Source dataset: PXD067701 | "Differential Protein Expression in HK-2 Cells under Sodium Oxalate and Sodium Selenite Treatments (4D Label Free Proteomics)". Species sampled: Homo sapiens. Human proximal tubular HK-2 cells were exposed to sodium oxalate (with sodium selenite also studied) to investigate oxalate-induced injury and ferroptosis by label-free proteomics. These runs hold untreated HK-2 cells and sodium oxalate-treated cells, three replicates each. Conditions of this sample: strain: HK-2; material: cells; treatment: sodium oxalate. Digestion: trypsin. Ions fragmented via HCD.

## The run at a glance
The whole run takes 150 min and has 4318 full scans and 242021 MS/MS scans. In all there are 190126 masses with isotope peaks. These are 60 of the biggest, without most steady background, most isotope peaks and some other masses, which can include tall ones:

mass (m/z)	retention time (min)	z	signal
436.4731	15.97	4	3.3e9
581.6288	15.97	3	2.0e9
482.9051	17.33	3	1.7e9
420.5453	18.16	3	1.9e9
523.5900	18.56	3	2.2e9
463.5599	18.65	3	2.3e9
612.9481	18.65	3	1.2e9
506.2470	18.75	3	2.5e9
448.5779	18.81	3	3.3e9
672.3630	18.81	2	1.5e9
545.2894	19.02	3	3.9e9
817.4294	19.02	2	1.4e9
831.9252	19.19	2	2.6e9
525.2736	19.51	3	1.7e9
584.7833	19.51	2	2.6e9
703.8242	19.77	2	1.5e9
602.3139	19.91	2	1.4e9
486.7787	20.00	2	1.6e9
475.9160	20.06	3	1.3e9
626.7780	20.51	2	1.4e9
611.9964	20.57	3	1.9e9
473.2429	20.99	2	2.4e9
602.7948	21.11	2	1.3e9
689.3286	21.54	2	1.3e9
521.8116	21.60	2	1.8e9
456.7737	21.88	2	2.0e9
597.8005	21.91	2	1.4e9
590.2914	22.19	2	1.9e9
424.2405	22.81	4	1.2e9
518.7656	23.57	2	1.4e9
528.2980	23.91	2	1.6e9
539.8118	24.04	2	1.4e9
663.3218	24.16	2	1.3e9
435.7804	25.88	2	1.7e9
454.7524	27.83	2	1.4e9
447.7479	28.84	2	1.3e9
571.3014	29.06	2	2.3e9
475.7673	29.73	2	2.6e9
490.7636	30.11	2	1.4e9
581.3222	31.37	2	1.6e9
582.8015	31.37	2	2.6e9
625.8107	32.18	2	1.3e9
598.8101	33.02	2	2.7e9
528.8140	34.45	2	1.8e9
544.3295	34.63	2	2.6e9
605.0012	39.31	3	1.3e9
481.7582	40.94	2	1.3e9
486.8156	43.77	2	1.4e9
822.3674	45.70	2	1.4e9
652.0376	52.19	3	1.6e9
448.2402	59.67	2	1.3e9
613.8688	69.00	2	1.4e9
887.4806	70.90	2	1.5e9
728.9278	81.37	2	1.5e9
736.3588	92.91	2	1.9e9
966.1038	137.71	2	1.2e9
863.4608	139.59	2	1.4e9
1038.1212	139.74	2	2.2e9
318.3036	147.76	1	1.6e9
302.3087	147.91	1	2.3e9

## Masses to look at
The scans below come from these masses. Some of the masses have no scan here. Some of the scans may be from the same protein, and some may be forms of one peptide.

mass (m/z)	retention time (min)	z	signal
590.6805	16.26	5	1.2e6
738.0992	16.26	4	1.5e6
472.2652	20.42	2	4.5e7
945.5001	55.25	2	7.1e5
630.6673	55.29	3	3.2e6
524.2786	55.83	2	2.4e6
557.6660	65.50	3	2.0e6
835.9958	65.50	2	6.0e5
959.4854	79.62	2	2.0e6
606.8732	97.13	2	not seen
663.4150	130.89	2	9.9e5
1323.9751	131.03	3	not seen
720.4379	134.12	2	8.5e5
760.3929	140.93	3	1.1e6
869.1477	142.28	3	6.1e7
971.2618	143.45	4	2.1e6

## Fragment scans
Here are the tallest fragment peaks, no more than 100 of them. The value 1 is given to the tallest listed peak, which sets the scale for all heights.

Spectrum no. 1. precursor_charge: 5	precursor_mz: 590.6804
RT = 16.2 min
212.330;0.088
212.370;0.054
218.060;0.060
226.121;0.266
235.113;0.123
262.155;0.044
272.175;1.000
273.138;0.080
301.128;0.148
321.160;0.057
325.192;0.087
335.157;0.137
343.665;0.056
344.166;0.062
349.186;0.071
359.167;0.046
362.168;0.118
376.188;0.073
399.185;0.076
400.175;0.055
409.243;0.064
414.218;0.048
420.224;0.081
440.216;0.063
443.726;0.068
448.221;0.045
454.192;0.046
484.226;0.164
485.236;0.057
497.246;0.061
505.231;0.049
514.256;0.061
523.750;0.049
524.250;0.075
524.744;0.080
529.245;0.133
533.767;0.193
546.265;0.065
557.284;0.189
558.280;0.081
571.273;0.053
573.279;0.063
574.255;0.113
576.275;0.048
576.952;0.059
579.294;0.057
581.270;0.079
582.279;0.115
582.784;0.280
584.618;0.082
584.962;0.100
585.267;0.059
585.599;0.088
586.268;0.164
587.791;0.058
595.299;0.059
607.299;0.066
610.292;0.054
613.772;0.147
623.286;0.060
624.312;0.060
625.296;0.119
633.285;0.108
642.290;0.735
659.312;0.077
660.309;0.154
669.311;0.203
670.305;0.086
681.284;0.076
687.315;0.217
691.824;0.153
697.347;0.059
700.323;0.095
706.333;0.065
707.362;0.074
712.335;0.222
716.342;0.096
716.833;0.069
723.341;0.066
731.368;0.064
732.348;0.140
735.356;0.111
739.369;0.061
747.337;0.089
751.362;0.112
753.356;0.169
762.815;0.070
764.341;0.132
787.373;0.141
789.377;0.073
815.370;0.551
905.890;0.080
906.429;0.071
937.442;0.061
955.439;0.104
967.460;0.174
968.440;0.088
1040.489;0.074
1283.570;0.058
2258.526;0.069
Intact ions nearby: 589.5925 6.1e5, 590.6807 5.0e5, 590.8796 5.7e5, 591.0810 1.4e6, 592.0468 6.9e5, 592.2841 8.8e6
ID: RQEDGTQPQVN[Deamidated]GQQVGC[Carbamidomethyl]VTDGHHASSR (0.90)
Peak identities: y2 (262.155) | int PQV (325.192) | b6-H2O^2 (335.157) | b6^2 (344.166) | y3 (349.186) | y7^2 (376.188) | b7-H2O^2 (399.185) | b3 (414.218) | y4 (420.224) | int PQVN[Deamidated] (440.216) | y9^2 (484.226) | b4 (529.245) | y10^2 (533.767) | y5 (557.284) | b5 (586.268) | y11^2 (613.772) | y12-H2O^2 (633.285) | y12^2 (642.290) | b6-H2O (669.311) | b6 (687.315) | y13^2 (691.824) | y20^3 (712.335) | y14-NH3^2 (747.337) | y7 (751.362) | a7 (787.373) | b7 (815.370) | y18^2 (955.439) | y9 (967.460) | b9 (1040.489) | y12 (1283.570)

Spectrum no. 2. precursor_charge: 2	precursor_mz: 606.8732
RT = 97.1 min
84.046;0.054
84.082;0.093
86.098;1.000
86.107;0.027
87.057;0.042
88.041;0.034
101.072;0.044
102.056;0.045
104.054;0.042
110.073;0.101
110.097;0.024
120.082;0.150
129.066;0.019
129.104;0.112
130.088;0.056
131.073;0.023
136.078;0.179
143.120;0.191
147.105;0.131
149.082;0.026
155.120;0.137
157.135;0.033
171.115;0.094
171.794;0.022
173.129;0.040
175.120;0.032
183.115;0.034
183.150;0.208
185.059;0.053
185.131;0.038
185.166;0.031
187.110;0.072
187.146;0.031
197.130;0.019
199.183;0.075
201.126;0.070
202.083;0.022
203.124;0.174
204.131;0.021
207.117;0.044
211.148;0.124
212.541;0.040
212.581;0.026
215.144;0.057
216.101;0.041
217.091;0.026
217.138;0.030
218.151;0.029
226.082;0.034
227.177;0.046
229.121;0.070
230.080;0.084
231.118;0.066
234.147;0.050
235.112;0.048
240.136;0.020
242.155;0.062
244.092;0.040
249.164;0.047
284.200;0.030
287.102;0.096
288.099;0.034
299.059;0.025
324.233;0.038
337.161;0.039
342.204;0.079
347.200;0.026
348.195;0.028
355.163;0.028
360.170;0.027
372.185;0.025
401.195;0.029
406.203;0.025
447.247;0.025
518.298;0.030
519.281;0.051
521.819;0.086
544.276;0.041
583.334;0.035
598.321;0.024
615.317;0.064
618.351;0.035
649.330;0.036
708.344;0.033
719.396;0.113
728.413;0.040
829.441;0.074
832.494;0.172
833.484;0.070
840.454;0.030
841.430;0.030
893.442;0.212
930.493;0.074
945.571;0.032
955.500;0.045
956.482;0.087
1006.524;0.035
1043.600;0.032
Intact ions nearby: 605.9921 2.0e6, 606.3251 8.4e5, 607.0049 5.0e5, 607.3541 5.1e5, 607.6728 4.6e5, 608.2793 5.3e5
ID: GIPIITVLGDSK (0.90)
Peak identities: imm K-NH3 (84.082) | imm L/I (86.098) | imm D (88.041) | y1-H2O (129.104) | y1-NH3 (130.088) | a2 (143.120) | b2 (171.115) | y2 (234.147) | int IPI (324.233) | y4 (406.203) | y5 (519.281) | y10^2 (521.819) | y6 (618.351) | y7 (719.396) | y8 (832.494) | y9 (945.571)

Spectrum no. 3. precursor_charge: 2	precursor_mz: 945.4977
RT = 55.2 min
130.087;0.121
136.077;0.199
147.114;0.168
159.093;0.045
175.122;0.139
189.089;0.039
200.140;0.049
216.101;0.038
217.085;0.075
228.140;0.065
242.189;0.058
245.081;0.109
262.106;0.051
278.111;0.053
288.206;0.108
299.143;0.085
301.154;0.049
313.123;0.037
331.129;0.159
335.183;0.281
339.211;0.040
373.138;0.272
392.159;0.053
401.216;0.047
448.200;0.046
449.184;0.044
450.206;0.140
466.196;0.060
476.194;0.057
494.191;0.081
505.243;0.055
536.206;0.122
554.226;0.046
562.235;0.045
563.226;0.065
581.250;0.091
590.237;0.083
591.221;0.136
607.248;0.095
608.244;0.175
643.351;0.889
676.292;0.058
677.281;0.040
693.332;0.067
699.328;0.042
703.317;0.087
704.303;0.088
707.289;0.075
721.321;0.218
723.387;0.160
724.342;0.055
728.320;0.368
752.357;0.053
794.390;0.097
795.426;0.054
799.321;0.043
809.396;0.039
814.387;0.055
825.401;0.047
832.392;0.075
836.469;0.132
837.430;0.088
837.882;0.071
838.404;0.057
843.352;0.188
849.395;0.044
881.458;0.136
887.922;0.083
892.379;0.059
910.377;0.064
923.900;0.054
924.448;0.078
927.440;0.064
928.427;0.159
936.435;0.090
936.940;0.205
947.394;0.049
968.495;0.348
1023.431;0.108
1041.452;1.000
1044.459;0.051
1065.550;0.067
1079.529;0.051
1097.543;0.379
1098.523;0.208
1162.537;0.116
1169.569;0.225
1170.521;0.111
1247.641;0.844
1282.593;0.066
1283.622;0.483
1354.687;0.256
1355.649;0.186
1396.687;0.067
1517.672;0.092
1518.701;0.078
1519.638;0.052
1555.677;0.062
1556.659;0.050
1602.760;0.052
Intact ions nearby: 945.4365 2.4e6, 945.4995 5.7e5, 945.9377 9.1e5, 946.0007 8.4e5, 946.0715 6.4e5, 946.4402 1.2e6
ID: RAPEEELPPLDPEEIR (0.90)
Peak identities: y1 (175.122) | y2 (288.206) | y5 (643.351) | b7 (825.401) | y8 (968.495) | y9 (1065.550) | b11 (1247.641) | b14 (1602.760)

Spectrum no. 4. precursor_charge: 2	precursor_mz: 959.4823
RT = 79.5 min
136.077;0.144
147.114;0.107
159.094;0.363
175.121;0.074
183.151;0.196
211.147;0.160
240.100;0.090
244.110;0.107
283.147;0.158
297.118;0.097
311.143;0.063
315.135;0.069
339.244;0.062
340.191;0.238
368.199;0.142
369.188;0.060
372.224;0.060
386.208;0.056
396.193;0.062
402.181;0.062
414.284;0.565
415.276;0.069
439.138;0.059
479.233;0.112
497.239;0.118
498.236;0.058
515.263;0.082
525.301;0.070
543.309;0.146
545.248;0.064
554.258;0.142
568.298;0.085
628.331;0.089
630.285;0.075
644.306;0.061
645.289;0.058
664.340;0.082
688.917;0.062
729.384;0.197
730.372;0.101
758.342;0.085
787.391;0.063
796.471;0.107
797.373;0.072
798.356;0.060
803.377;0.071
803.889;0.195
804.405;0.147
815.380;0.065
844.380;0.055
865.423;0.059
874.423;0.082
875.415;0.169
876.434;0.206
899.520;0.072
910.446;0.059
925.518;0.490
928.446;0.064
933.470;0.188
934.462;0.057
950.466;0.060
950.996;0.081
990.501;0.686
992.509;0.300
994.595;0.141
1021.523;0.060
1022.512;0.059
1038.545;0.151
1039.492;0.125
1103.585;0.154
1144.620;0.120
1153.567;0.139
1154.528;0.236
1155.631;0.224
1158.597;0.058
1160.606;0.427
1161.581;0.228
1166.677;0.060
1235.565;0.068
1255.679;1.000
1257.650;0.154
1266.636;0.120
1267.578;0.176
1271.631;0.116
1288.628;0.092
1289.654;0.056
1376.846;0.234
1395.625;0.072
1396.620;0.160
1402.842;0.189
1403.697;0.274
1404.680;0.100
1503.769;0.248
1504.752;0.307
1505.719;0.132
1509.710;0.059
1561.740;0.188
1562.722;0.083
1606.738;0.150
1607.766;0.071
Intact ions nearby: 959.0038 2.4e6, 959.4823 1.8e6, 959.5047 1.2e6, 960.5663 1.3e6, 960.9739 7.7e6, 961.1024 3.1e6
ID: IGWGTDQGIGGFGEEPGIK (0.99)
Peak identities: y1 (147.114) | imm W (159.094) | int GWGT (402.181) | b5 (515.263) | y5-H2O (525.301) | y5 (543.309) | b6 (630.285) | y7 (729.384) | b7 (758.342) | b8-H2O (797.373) | b8-NH3 (798.356) | b8 (815.380) | y17-H2O^2 (865.423) | y17^2 (874.423) | y8 (876.434) | b9-H2O (910.446) | b9 (928.446) | y9 (933.470) | precursor-H2O^2 (950.466) | y10 (990.501) | y11 (1103.585) | y12 (1160.606) | y13-NH3 (1271.631) | y13 (1288.628) | y14 (1403.697) | y15 (1504.752) | y16 (1561.740)

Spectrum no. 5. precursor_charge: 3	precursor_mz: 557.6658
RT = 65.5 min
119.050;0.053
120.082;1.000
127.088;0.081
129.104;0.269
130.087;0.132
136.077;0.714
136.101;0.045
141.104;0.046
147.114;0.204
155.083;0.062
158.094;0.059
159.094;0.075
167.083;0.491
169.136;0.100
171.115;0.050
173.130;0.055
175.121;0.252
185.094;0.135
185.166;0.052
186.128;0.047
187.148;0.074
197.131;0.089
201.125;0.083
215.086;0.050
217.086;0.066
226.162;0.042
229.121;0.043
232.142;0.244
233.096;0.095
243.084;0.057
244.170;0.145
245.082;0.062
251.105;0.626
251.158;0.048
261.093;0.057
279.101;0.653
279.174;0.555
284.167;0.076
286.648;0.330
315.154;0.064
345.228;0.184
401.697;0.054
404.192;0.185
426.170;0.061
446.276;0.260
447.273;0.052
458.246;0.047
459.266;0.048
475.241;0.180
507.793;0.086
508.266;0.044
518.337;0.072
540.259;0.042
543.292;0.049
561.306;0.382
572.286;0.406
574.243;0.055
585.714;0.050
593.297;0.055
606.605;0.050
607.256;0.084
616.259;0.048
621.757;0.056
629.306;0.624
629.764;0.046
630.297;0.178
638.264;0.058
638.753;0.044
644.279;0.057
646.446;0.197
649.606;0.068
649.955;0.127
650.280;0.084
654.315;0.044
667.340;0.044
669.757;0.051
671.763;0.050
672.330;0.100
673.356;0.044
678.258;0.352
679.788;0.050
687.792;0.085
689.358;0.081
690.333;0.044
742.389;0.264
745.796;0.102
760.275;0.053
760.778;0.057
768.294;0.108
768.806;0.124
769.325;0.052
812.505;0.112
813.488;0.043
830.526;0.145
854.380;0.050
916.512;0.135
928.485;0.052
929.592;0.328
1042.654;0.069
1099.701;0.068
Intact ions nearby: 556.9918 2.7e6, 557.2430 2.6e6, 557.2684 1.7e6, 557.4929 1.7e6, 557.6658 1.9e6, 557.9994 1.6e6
ID: KPPPLLPSVLGPAGGDR (0.90)
Peak identities: y1-NH3 (158.094) | y1 (175.121) | b2 (226.162) | y6^2 (286.648) | y7^2 (315.154) | y4 (404.192) | int PPPLL (518.337) | y12-NH3^2 (561.306) | y6 (572.286) | y7 (629.306) | b6 (646.446) | y8 (742.389) | b8-H2O (812.505) | b8-NH3 (813.488) | b8 (830.526) | y10 (928.485) | b9 (929.592) | b11 (1099.701)

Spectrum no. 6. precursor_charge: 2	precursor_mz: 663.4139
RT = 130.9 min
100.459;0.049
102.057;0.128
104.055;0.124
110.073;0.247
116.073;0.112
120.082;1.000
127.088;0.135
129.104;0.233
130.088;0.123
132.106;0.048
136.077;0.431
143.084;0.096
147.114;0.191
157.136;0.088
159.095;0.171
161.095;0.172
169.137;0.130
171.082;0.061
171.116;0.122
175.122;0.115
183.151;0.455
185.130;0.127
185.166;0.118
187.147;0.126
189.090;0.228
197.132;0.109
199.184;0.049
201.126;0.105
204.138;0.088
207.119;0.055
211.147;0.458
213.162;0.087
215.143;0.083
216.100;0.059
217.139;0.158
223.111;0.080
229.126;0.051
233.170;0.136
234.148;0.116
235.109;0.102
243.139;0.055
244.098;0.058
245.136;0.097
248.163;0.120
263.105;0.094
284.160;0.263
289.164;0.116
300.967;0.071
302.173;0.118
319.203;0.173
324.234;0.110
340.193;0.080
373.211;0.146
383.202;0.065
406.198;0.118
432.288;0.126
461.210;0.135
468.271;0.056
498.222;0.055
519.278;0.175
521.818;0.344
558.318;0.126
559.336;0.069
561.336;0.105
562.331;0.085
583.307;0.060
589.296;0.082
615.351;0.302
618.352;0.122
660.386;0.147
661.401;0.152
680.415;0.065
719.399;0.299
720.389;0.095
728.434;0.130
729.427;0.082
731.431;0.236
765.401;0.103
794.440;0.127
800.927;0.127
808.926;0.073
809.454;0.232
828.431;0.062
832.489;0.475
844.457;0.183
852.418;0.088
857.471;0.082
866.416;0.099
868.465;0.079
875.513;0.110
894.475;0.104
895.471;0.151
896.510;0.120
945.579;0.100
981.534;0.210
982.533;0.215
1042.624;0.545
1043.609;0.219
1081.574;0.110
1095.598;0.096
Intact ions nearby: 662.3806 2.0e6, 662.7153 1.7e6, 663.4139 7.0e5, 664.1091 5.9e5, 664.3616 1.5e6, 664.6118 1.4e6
Compared with scan 2, this peptide measures about 113.08 Da heavier. Shared peaks include that scan's y2, y4, y5, y6, y7, y8, y9 and y10^2.
ID: LGIPIITVLGDSK (0.99)
Peak identities: y1-H2O (129.104) | y1-NH3 (130.088) | y1 (147.114) | b2 (171.116) | y2 (234.148) | y4 (406.198) | y5 (519.278) | y10^2 (521.818) | y6 (618.352) | y7 (719.399) | y8 (832.489) | y9 (945.579) | y10 (1042.624)

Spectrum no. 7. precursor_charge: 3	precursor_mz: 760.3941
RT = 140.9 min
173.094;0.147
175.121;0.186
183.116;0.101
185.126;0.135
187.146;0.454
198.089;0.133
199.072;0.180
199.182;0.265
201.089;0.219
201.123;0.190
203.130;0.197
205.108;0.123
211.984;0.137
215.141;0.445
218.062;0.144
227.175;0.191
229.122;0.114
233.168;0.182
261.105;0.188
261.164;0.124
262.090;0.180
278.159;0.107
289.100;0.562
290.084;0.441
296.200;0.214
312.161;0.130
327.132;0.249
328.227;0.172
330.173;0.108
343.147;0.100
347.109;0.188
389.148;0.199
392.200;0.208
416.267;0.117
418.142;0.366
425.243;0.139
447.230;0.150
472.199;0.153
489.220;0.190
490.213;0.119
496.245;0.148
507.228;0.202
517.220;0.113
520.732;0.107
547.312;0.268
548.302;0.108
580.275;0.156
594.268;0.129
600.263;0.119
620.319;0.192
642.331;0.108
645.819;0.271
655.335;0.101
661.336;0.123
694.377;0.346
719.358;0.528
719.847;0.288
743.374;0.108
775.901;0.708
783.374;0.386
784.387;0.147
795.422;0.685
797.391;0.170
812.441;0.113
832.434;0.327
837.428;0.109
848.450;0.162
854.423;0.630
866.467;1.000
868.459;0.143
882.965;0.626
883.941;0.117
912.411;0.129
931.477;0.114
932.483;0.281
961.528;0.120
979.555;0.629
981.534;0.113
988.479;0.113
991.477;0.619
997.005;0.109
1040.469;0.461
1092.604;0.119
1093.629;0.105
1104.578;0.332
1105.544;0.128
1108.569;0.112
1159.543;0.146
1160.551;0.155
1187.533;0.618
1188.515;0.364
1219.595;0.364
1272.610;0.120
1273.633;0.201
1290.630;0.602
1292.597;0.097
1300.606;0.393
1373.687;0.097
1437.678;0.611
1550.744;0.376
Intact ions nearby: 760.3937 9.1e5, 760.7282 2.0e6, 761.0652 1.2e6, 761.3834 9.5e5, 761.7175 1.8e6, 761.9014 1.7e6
ID: AEAMSGHIDQFLIATFMQLR (0.99)
Peak identities: a2 (173.094) | y1 (175.121) | b2 (201.089) | y3 (416.267) | b10^2 (520.732) | y4 (547.312) | b11^2 (594.268) | y5 (694.377) | b15-H2O^2 (784.387) | y6 (795.422) | y7-H2O (848.450) | y7 (866.467) | b9 (912.411) | y8-H2O (961.528) | y8 (979.555) | b10 (1040.469) | y19^2 (1104.578) | b11 (1187.533) | b12 (1300.606)
Likely co-fragmented peptide: AGC[Carbamidomethyl]EVTILFADLHAYLDNMK (3+), giving y2 (278.159) | b3 (289.100) | y3 (392.200) | b4 (418.142) | y4 (507.228) | y5 (620.319) | y7 (854.423) | y8 (991.477) | y10 (1219.595) | y11 (1290.630)

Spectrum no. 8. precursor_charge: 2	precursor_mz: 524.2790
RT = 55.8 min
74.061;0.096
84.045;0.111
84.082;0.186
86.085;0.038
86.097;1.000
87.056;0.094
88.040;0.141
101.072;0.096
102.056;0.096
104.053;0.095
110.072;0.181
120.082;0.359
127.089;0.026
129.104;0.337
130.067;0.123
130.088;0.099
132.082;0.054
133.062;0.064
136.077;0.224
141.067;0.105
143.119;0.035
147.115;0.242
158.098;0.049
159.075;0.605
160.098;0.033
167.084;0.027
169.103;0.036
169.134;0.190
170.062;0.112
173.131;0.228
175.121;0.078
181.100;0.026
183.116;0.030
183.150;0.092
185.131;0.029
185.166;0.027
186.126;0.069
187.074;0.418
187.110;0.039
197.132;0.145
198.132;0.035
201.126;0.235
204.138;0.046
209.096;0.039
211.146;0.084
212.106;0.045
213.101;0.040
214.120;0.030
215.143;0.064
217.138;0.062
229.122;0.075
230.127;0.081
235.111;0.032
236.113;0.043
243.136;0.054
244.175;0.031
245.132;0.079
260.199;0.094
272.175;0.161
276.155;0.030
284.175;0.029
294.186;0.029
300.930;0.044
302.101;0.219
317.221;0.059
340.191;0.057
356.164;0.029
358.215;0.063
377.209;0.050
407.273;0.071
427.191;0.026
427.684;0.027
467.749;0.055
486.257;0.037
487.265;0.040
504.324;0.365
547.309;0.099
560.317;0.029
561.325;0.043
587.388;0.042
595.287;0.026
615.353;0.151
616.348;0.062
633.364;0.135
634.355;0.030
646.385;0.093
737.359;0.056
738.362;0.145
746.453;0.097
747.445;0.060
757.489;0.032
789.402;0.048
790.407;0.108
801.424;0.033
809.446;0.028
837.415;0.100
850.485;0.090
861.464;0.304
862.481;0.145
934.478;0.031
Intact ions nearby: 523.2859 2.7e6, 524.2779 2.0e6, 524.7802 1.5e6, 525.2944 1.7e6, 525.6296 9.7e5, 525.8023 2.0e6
ID: DADIEPFLK (0.99)
Peak identities: imm E-H2O (84.045) | imm K-NH3 (84.082) | imm L/I (86.097) | a1 (88.040) | imm E (102.056) | imm F (120.082) | y1-H2O (129.104) | y1-NH3 (130.088) | y1 (147.115) | b2 (187.074) | int DI-CO (201.126) | int IE-CO (215.143) | int PF-CO (217.138) | int DI (229.122) | int IE (243.136) | int PF (245.132) | y2 (260.199) | b3 (302.101) | int IEP (340.191) | int PFL (358.215) | y3 (407.273) | int IEPF (487.265) | y4 (504.324) | y5-H2O (615.353) | y5 (633.364) | y6 (746.453)

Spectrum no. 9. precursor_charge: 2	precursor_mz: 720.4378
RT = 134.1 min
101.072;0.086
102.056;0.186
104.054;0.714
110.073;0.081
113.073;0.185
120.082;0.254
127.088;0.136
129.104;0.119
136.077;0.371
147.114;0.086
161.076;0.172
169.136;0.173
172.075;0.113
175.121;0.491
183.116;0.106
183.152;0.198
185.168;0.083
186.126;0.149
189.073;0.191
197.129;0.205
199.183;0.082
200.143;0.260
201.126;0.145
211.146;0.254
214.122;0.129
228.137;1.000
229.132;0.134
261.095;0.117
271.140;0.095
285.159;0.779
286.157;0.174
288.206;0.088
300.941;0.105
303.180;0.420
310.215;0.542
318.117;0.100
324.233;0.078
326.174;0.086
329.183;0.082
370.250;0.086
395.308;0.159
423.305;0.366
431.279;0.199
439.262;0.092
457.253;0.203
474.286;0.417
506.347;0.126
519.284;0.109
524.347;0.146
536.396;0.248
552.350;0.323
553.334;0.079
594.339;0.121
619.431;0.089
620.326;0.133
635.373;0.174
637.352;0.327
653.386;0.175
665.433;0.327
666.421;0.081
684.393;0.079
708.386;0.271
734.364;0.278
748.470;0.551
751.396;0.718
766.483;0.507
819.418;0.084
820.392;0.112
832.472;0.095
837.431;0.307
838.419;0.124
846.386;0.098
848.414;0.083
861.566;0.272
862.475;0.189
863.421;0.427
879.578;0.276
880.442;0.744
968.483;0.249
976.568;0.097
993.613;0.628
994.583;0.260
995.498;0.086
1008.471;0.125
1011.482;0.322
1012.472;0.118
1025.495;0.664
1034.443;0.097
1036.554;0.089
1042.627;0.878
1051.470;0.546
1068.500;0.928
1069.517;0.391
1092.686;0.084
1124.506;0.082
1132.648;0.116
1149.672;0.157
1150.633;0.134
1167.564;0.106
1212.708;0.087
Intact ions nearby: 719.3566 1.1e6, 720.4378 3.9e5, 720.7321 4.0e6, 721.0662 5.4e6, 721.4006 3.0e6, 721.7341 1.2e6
Compared with scan 6, the neutral mass is about 114.05 Da heavier. The peaks in common include that scan's y1, y5 and y10. Shifted by that mass: scan 6's b2 to 285.159 (b3 here).
ID: NLGIPIITVLGDSK (0.90)
Peak identities: y1-H2O (129.104) | y1 (147.114) | a2 (200.143) | b2 (228.137) | b3 (285.159) | y5 (519.284) | y10 (1042.627)

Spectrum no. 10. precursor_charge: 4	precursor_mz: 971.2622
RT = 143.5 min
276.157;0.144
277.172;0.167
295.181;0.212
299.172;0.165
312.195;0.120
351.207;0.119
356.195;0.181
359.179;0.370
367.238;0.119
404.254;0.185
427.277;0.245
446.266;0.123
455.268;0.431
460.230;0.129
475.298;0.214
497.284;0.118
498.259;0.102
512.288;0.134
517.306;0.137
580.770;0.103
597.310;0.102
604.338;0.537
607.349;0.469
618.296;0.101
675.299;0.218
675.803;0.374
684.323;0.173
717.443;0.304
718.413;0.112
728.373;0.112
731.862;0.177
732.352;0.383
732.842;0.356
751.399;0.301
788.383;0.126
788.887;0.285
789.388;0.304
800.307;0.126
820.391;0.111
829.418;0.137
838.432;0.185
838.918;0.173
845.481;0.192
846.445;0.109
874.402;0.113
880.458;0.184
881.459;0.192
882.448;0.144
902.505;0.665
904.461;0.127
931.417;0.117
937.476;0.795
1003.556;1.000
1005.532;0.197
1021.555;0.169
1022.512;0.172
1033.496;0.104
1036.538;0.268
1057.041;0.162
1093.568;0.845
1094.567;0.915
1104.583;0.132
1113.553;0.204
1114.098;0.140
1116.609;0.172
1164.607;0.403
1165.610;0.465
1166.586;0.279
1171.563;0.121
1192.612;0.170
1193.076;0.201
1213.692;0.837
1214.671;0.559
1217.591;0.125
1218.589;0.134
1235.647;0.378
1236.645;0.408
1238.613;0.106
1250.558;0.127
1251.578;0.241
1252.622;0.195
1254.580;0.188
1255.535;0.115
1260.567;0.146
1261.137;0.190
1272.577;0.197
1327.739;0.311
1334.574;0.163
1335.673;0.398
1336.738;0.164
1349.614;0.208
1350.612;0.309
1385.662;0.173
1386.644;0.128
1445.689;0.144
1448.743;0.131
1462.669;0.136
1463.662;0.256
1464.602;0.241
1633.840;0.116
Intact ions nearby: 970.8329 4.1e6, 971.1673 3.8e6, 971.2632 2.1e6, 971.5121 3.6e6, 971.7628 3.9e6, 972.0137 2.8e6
ID: GLQGVGPGC[Carbamidomethyl]TDETLLSAIASALHTSTMPITGQLSAAVEK (0.90)
Peak identities: y2 (276.157) | b3 (299.172) | int PIT (312.195) | b4 (356.195) | y4 (446.266) | b5 (455.268) | b6 (512.288) | y5 (517.306) | y6 (604.338) | y12^2 (607.349) | y8 (845.481) | y9 (902.505) | y10 (1003.556) | y20^2 (1021.555) | y21^2 (1057.041) | y22-H2O^2 (1104.583) | b24-H2O^2 (1166.586) | y24^2 (1192.612) | y12 (1213.692) | b13-H2O (1254.580) | b13-NH3 (1255.535) | b26-NH3^2 (1261.137) | b13 (1272.577) | b14 (1385.662) | y16 (1633.840)

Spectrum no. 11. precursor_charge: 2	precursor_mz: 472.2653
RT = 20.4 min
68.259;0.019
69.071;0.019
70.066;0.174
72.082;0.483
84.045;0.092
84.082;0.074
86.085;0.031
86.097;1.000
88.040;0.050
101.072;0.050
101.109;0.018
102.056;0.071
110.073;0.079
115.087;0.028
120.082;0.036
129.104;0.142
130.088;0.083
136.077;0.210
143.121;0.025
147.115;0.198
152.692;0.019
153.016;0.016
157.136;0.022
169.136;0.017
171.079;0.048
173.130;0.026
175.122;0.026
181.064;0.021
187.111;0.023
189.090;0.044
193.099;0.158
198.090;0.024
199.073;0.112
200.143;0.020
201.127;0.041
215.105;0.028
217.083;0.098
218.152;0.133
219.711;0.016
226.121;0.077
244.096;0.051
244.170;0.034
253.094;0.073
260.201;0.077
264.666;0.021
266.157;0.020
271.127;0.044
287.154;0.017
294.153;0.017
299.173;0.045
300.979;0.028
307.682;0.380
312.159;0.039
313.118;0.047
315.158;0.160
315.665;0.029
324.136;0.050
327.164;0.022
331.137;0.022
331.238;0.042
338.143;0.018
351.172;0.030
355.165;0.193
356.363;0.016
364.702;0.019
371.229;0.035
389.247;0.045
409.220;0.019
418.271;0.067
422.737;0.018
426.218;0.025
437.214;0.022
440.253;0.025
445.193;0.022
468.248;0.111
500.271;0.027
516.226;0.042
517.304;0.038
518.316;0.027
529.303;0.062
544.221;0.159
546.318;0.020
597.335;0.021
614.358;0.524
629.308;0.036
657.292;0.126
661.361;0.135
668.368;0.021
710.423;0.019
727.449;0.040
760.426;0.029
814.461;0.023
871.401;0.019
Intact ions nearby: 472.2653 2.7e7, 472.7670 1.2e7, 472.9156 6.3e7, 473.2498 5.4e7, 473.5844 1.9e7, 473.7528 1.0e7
ID: ESLPQEIK (0.99)
Peak identities: imm P (70.066) | imm E-H2O (84.045) | imm K-NH3 (84.082) | imm L/I (86.097) | imm Q (101.072) | imm K (101.109) | a1 (102.056) | y1-H2O (129.104) | y1-NH3 (130.088) | y1 (147.115) | int SL-CO (173.130) | a2 (189.090) | b2-H2O (199.073) | int SL (201.127) | b2 (217.083) | int PQ (226.121) | y2 (260.201) | y5-NH3^2 (299.173) | y5^2 (307.682) | b3-H2O (312.159) | int PQE (355.165) | y3-H2O (371.229) | y3 (389.247) | b4-H2O (409.220) | int LPQE (468.248) | y4-NH3 (500.271) | y4 (517.304) | y5-NH3 (597.335) | y5 (614.358) | y6-NH3 (710.423) | y6 (727.449) | y7 (814.461)

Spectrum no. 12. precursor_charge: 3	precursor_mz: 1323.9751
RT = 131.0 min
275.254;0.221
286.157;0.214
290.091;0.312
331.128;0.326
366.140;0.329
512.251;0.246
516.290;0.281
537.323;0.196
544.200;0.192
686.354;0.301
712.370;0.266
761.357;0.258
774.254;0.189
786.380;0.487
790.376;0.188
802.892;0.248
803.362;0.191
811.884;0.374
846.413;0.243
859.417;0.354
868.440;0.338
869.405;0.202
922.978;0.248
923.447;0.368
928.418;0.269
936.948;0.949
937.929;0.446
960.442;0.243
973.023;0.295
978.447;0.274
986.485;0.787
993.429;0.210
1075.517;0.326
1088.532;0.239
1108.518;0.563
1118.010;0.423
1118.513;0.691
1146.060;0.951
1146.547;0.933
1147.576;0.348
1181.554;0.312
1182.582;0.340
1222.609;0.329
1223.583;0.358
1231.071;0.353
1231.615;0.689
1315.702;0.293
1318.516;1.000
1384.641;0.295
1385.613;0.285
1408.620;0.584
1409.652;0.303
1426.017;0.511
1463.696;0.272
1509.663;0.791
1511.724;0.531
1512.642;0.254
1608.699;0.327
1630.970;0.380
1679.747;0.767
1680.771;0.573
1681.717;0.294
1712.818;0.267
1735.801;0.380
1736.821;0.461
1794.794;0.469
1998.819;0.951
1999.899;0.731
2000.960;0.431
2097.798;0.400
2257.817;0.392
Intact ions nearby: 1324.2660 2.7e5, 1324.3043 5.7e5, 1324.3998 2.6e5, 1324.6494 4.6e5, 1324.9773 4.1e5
ID: ERPEISPPSDFEHTIHVGFDAVTGEFTGMPEQWAR (0.90)
Peak identities: b4 (512.251) | b6 (712.370) | b13^2 (761.357) | y6 (786.380) | b14-NH3^2 (803.362) | b14^2 (811.884) | b15-H2O^2 (859.417) | b16-NH3^2 (928.418) | b16^2 (936.948) | b17^2 (986.485) | y9 (1075.517) | b19^2 (1088.532) | b10 (1108.518) | y20^2 (1118.010) | y20^2 13C (1118.513) | b20^2 (1146.060) | b21^2 (1181.554) | b22^2 (1231.071) | b12 (1384.641) | y12 (1408.620) | y13 (1509.663) | b15 (1735.801) | y16 (1794.794)

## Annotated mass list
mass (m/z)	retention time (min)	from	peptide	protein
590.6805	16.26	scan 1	RQEDGTQPQVN[Deamidated]GQQVGC[Carbamidomethyl]VTDGHHASSR	USP36
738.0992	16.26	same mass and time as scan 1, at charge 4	RQEDGTQPQVN[Deamidated]GQQVGC[Carbamidomethyl]VTDGHHASSR	USP36
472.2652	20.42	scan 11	ESLPQEIK	MRPL12
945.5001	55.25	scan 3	RAPEEELPPLDPEEIR	RAVER1 (or a close relative)
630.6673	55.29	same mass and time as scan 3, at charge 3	RAPEEELPPLDPEEIR	RAVER1 (or a close relative)
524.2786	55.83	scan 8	DADIEPFLK	CKAP5
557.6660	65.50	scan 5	KPPPLLPSVLGPAGGDR	RAVER1 (or a close relative)
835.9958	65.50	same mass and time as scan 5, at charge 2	KPPPLLPSVLGPAGGDR	RAVER1 (or a close relative)
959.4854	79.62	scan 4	IGWGTDQGIGGFGEEPGIK	IER3IP1
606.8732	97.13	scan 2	GIPIITVLGDSK	CKAP5
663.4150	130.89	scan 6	LGIPIITVLGDSK	CKAP5
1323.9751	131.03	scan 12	ERPEISPPSDFEHTIHVGFDAVTGEFTGMPEQWAR	PAK2
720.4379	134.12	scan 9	NLGIPIITVLGDSK	CKAP5
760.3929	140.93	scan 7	AEAMSGHIDQFLIATFMQLR	CKAP5
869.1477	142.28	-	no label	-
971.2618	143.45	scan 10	GLQGVGPGC[Carbamidomethyl]TDETLLSAIASALHTSTMPITGQLSAAVEK	MBD3

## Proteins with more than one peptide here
- Scans 2, 6, 7, 8 and 9: 5 peptides of Cytoskeleton-associated protein 5 (CKAP5, Q14008). These scans cover residues 941-954, 1574-1593 and 1862-1870 of its 2032 residues.
- Scans 3 and 5: 2 peptides of Isoform 2 of Ribonucleoprotein PTB-binding 1 (RAVER1, Q8IY67-2). These scans cover residues 30-45 and 434-450 of its 739 residues. Each could also come from a close relative.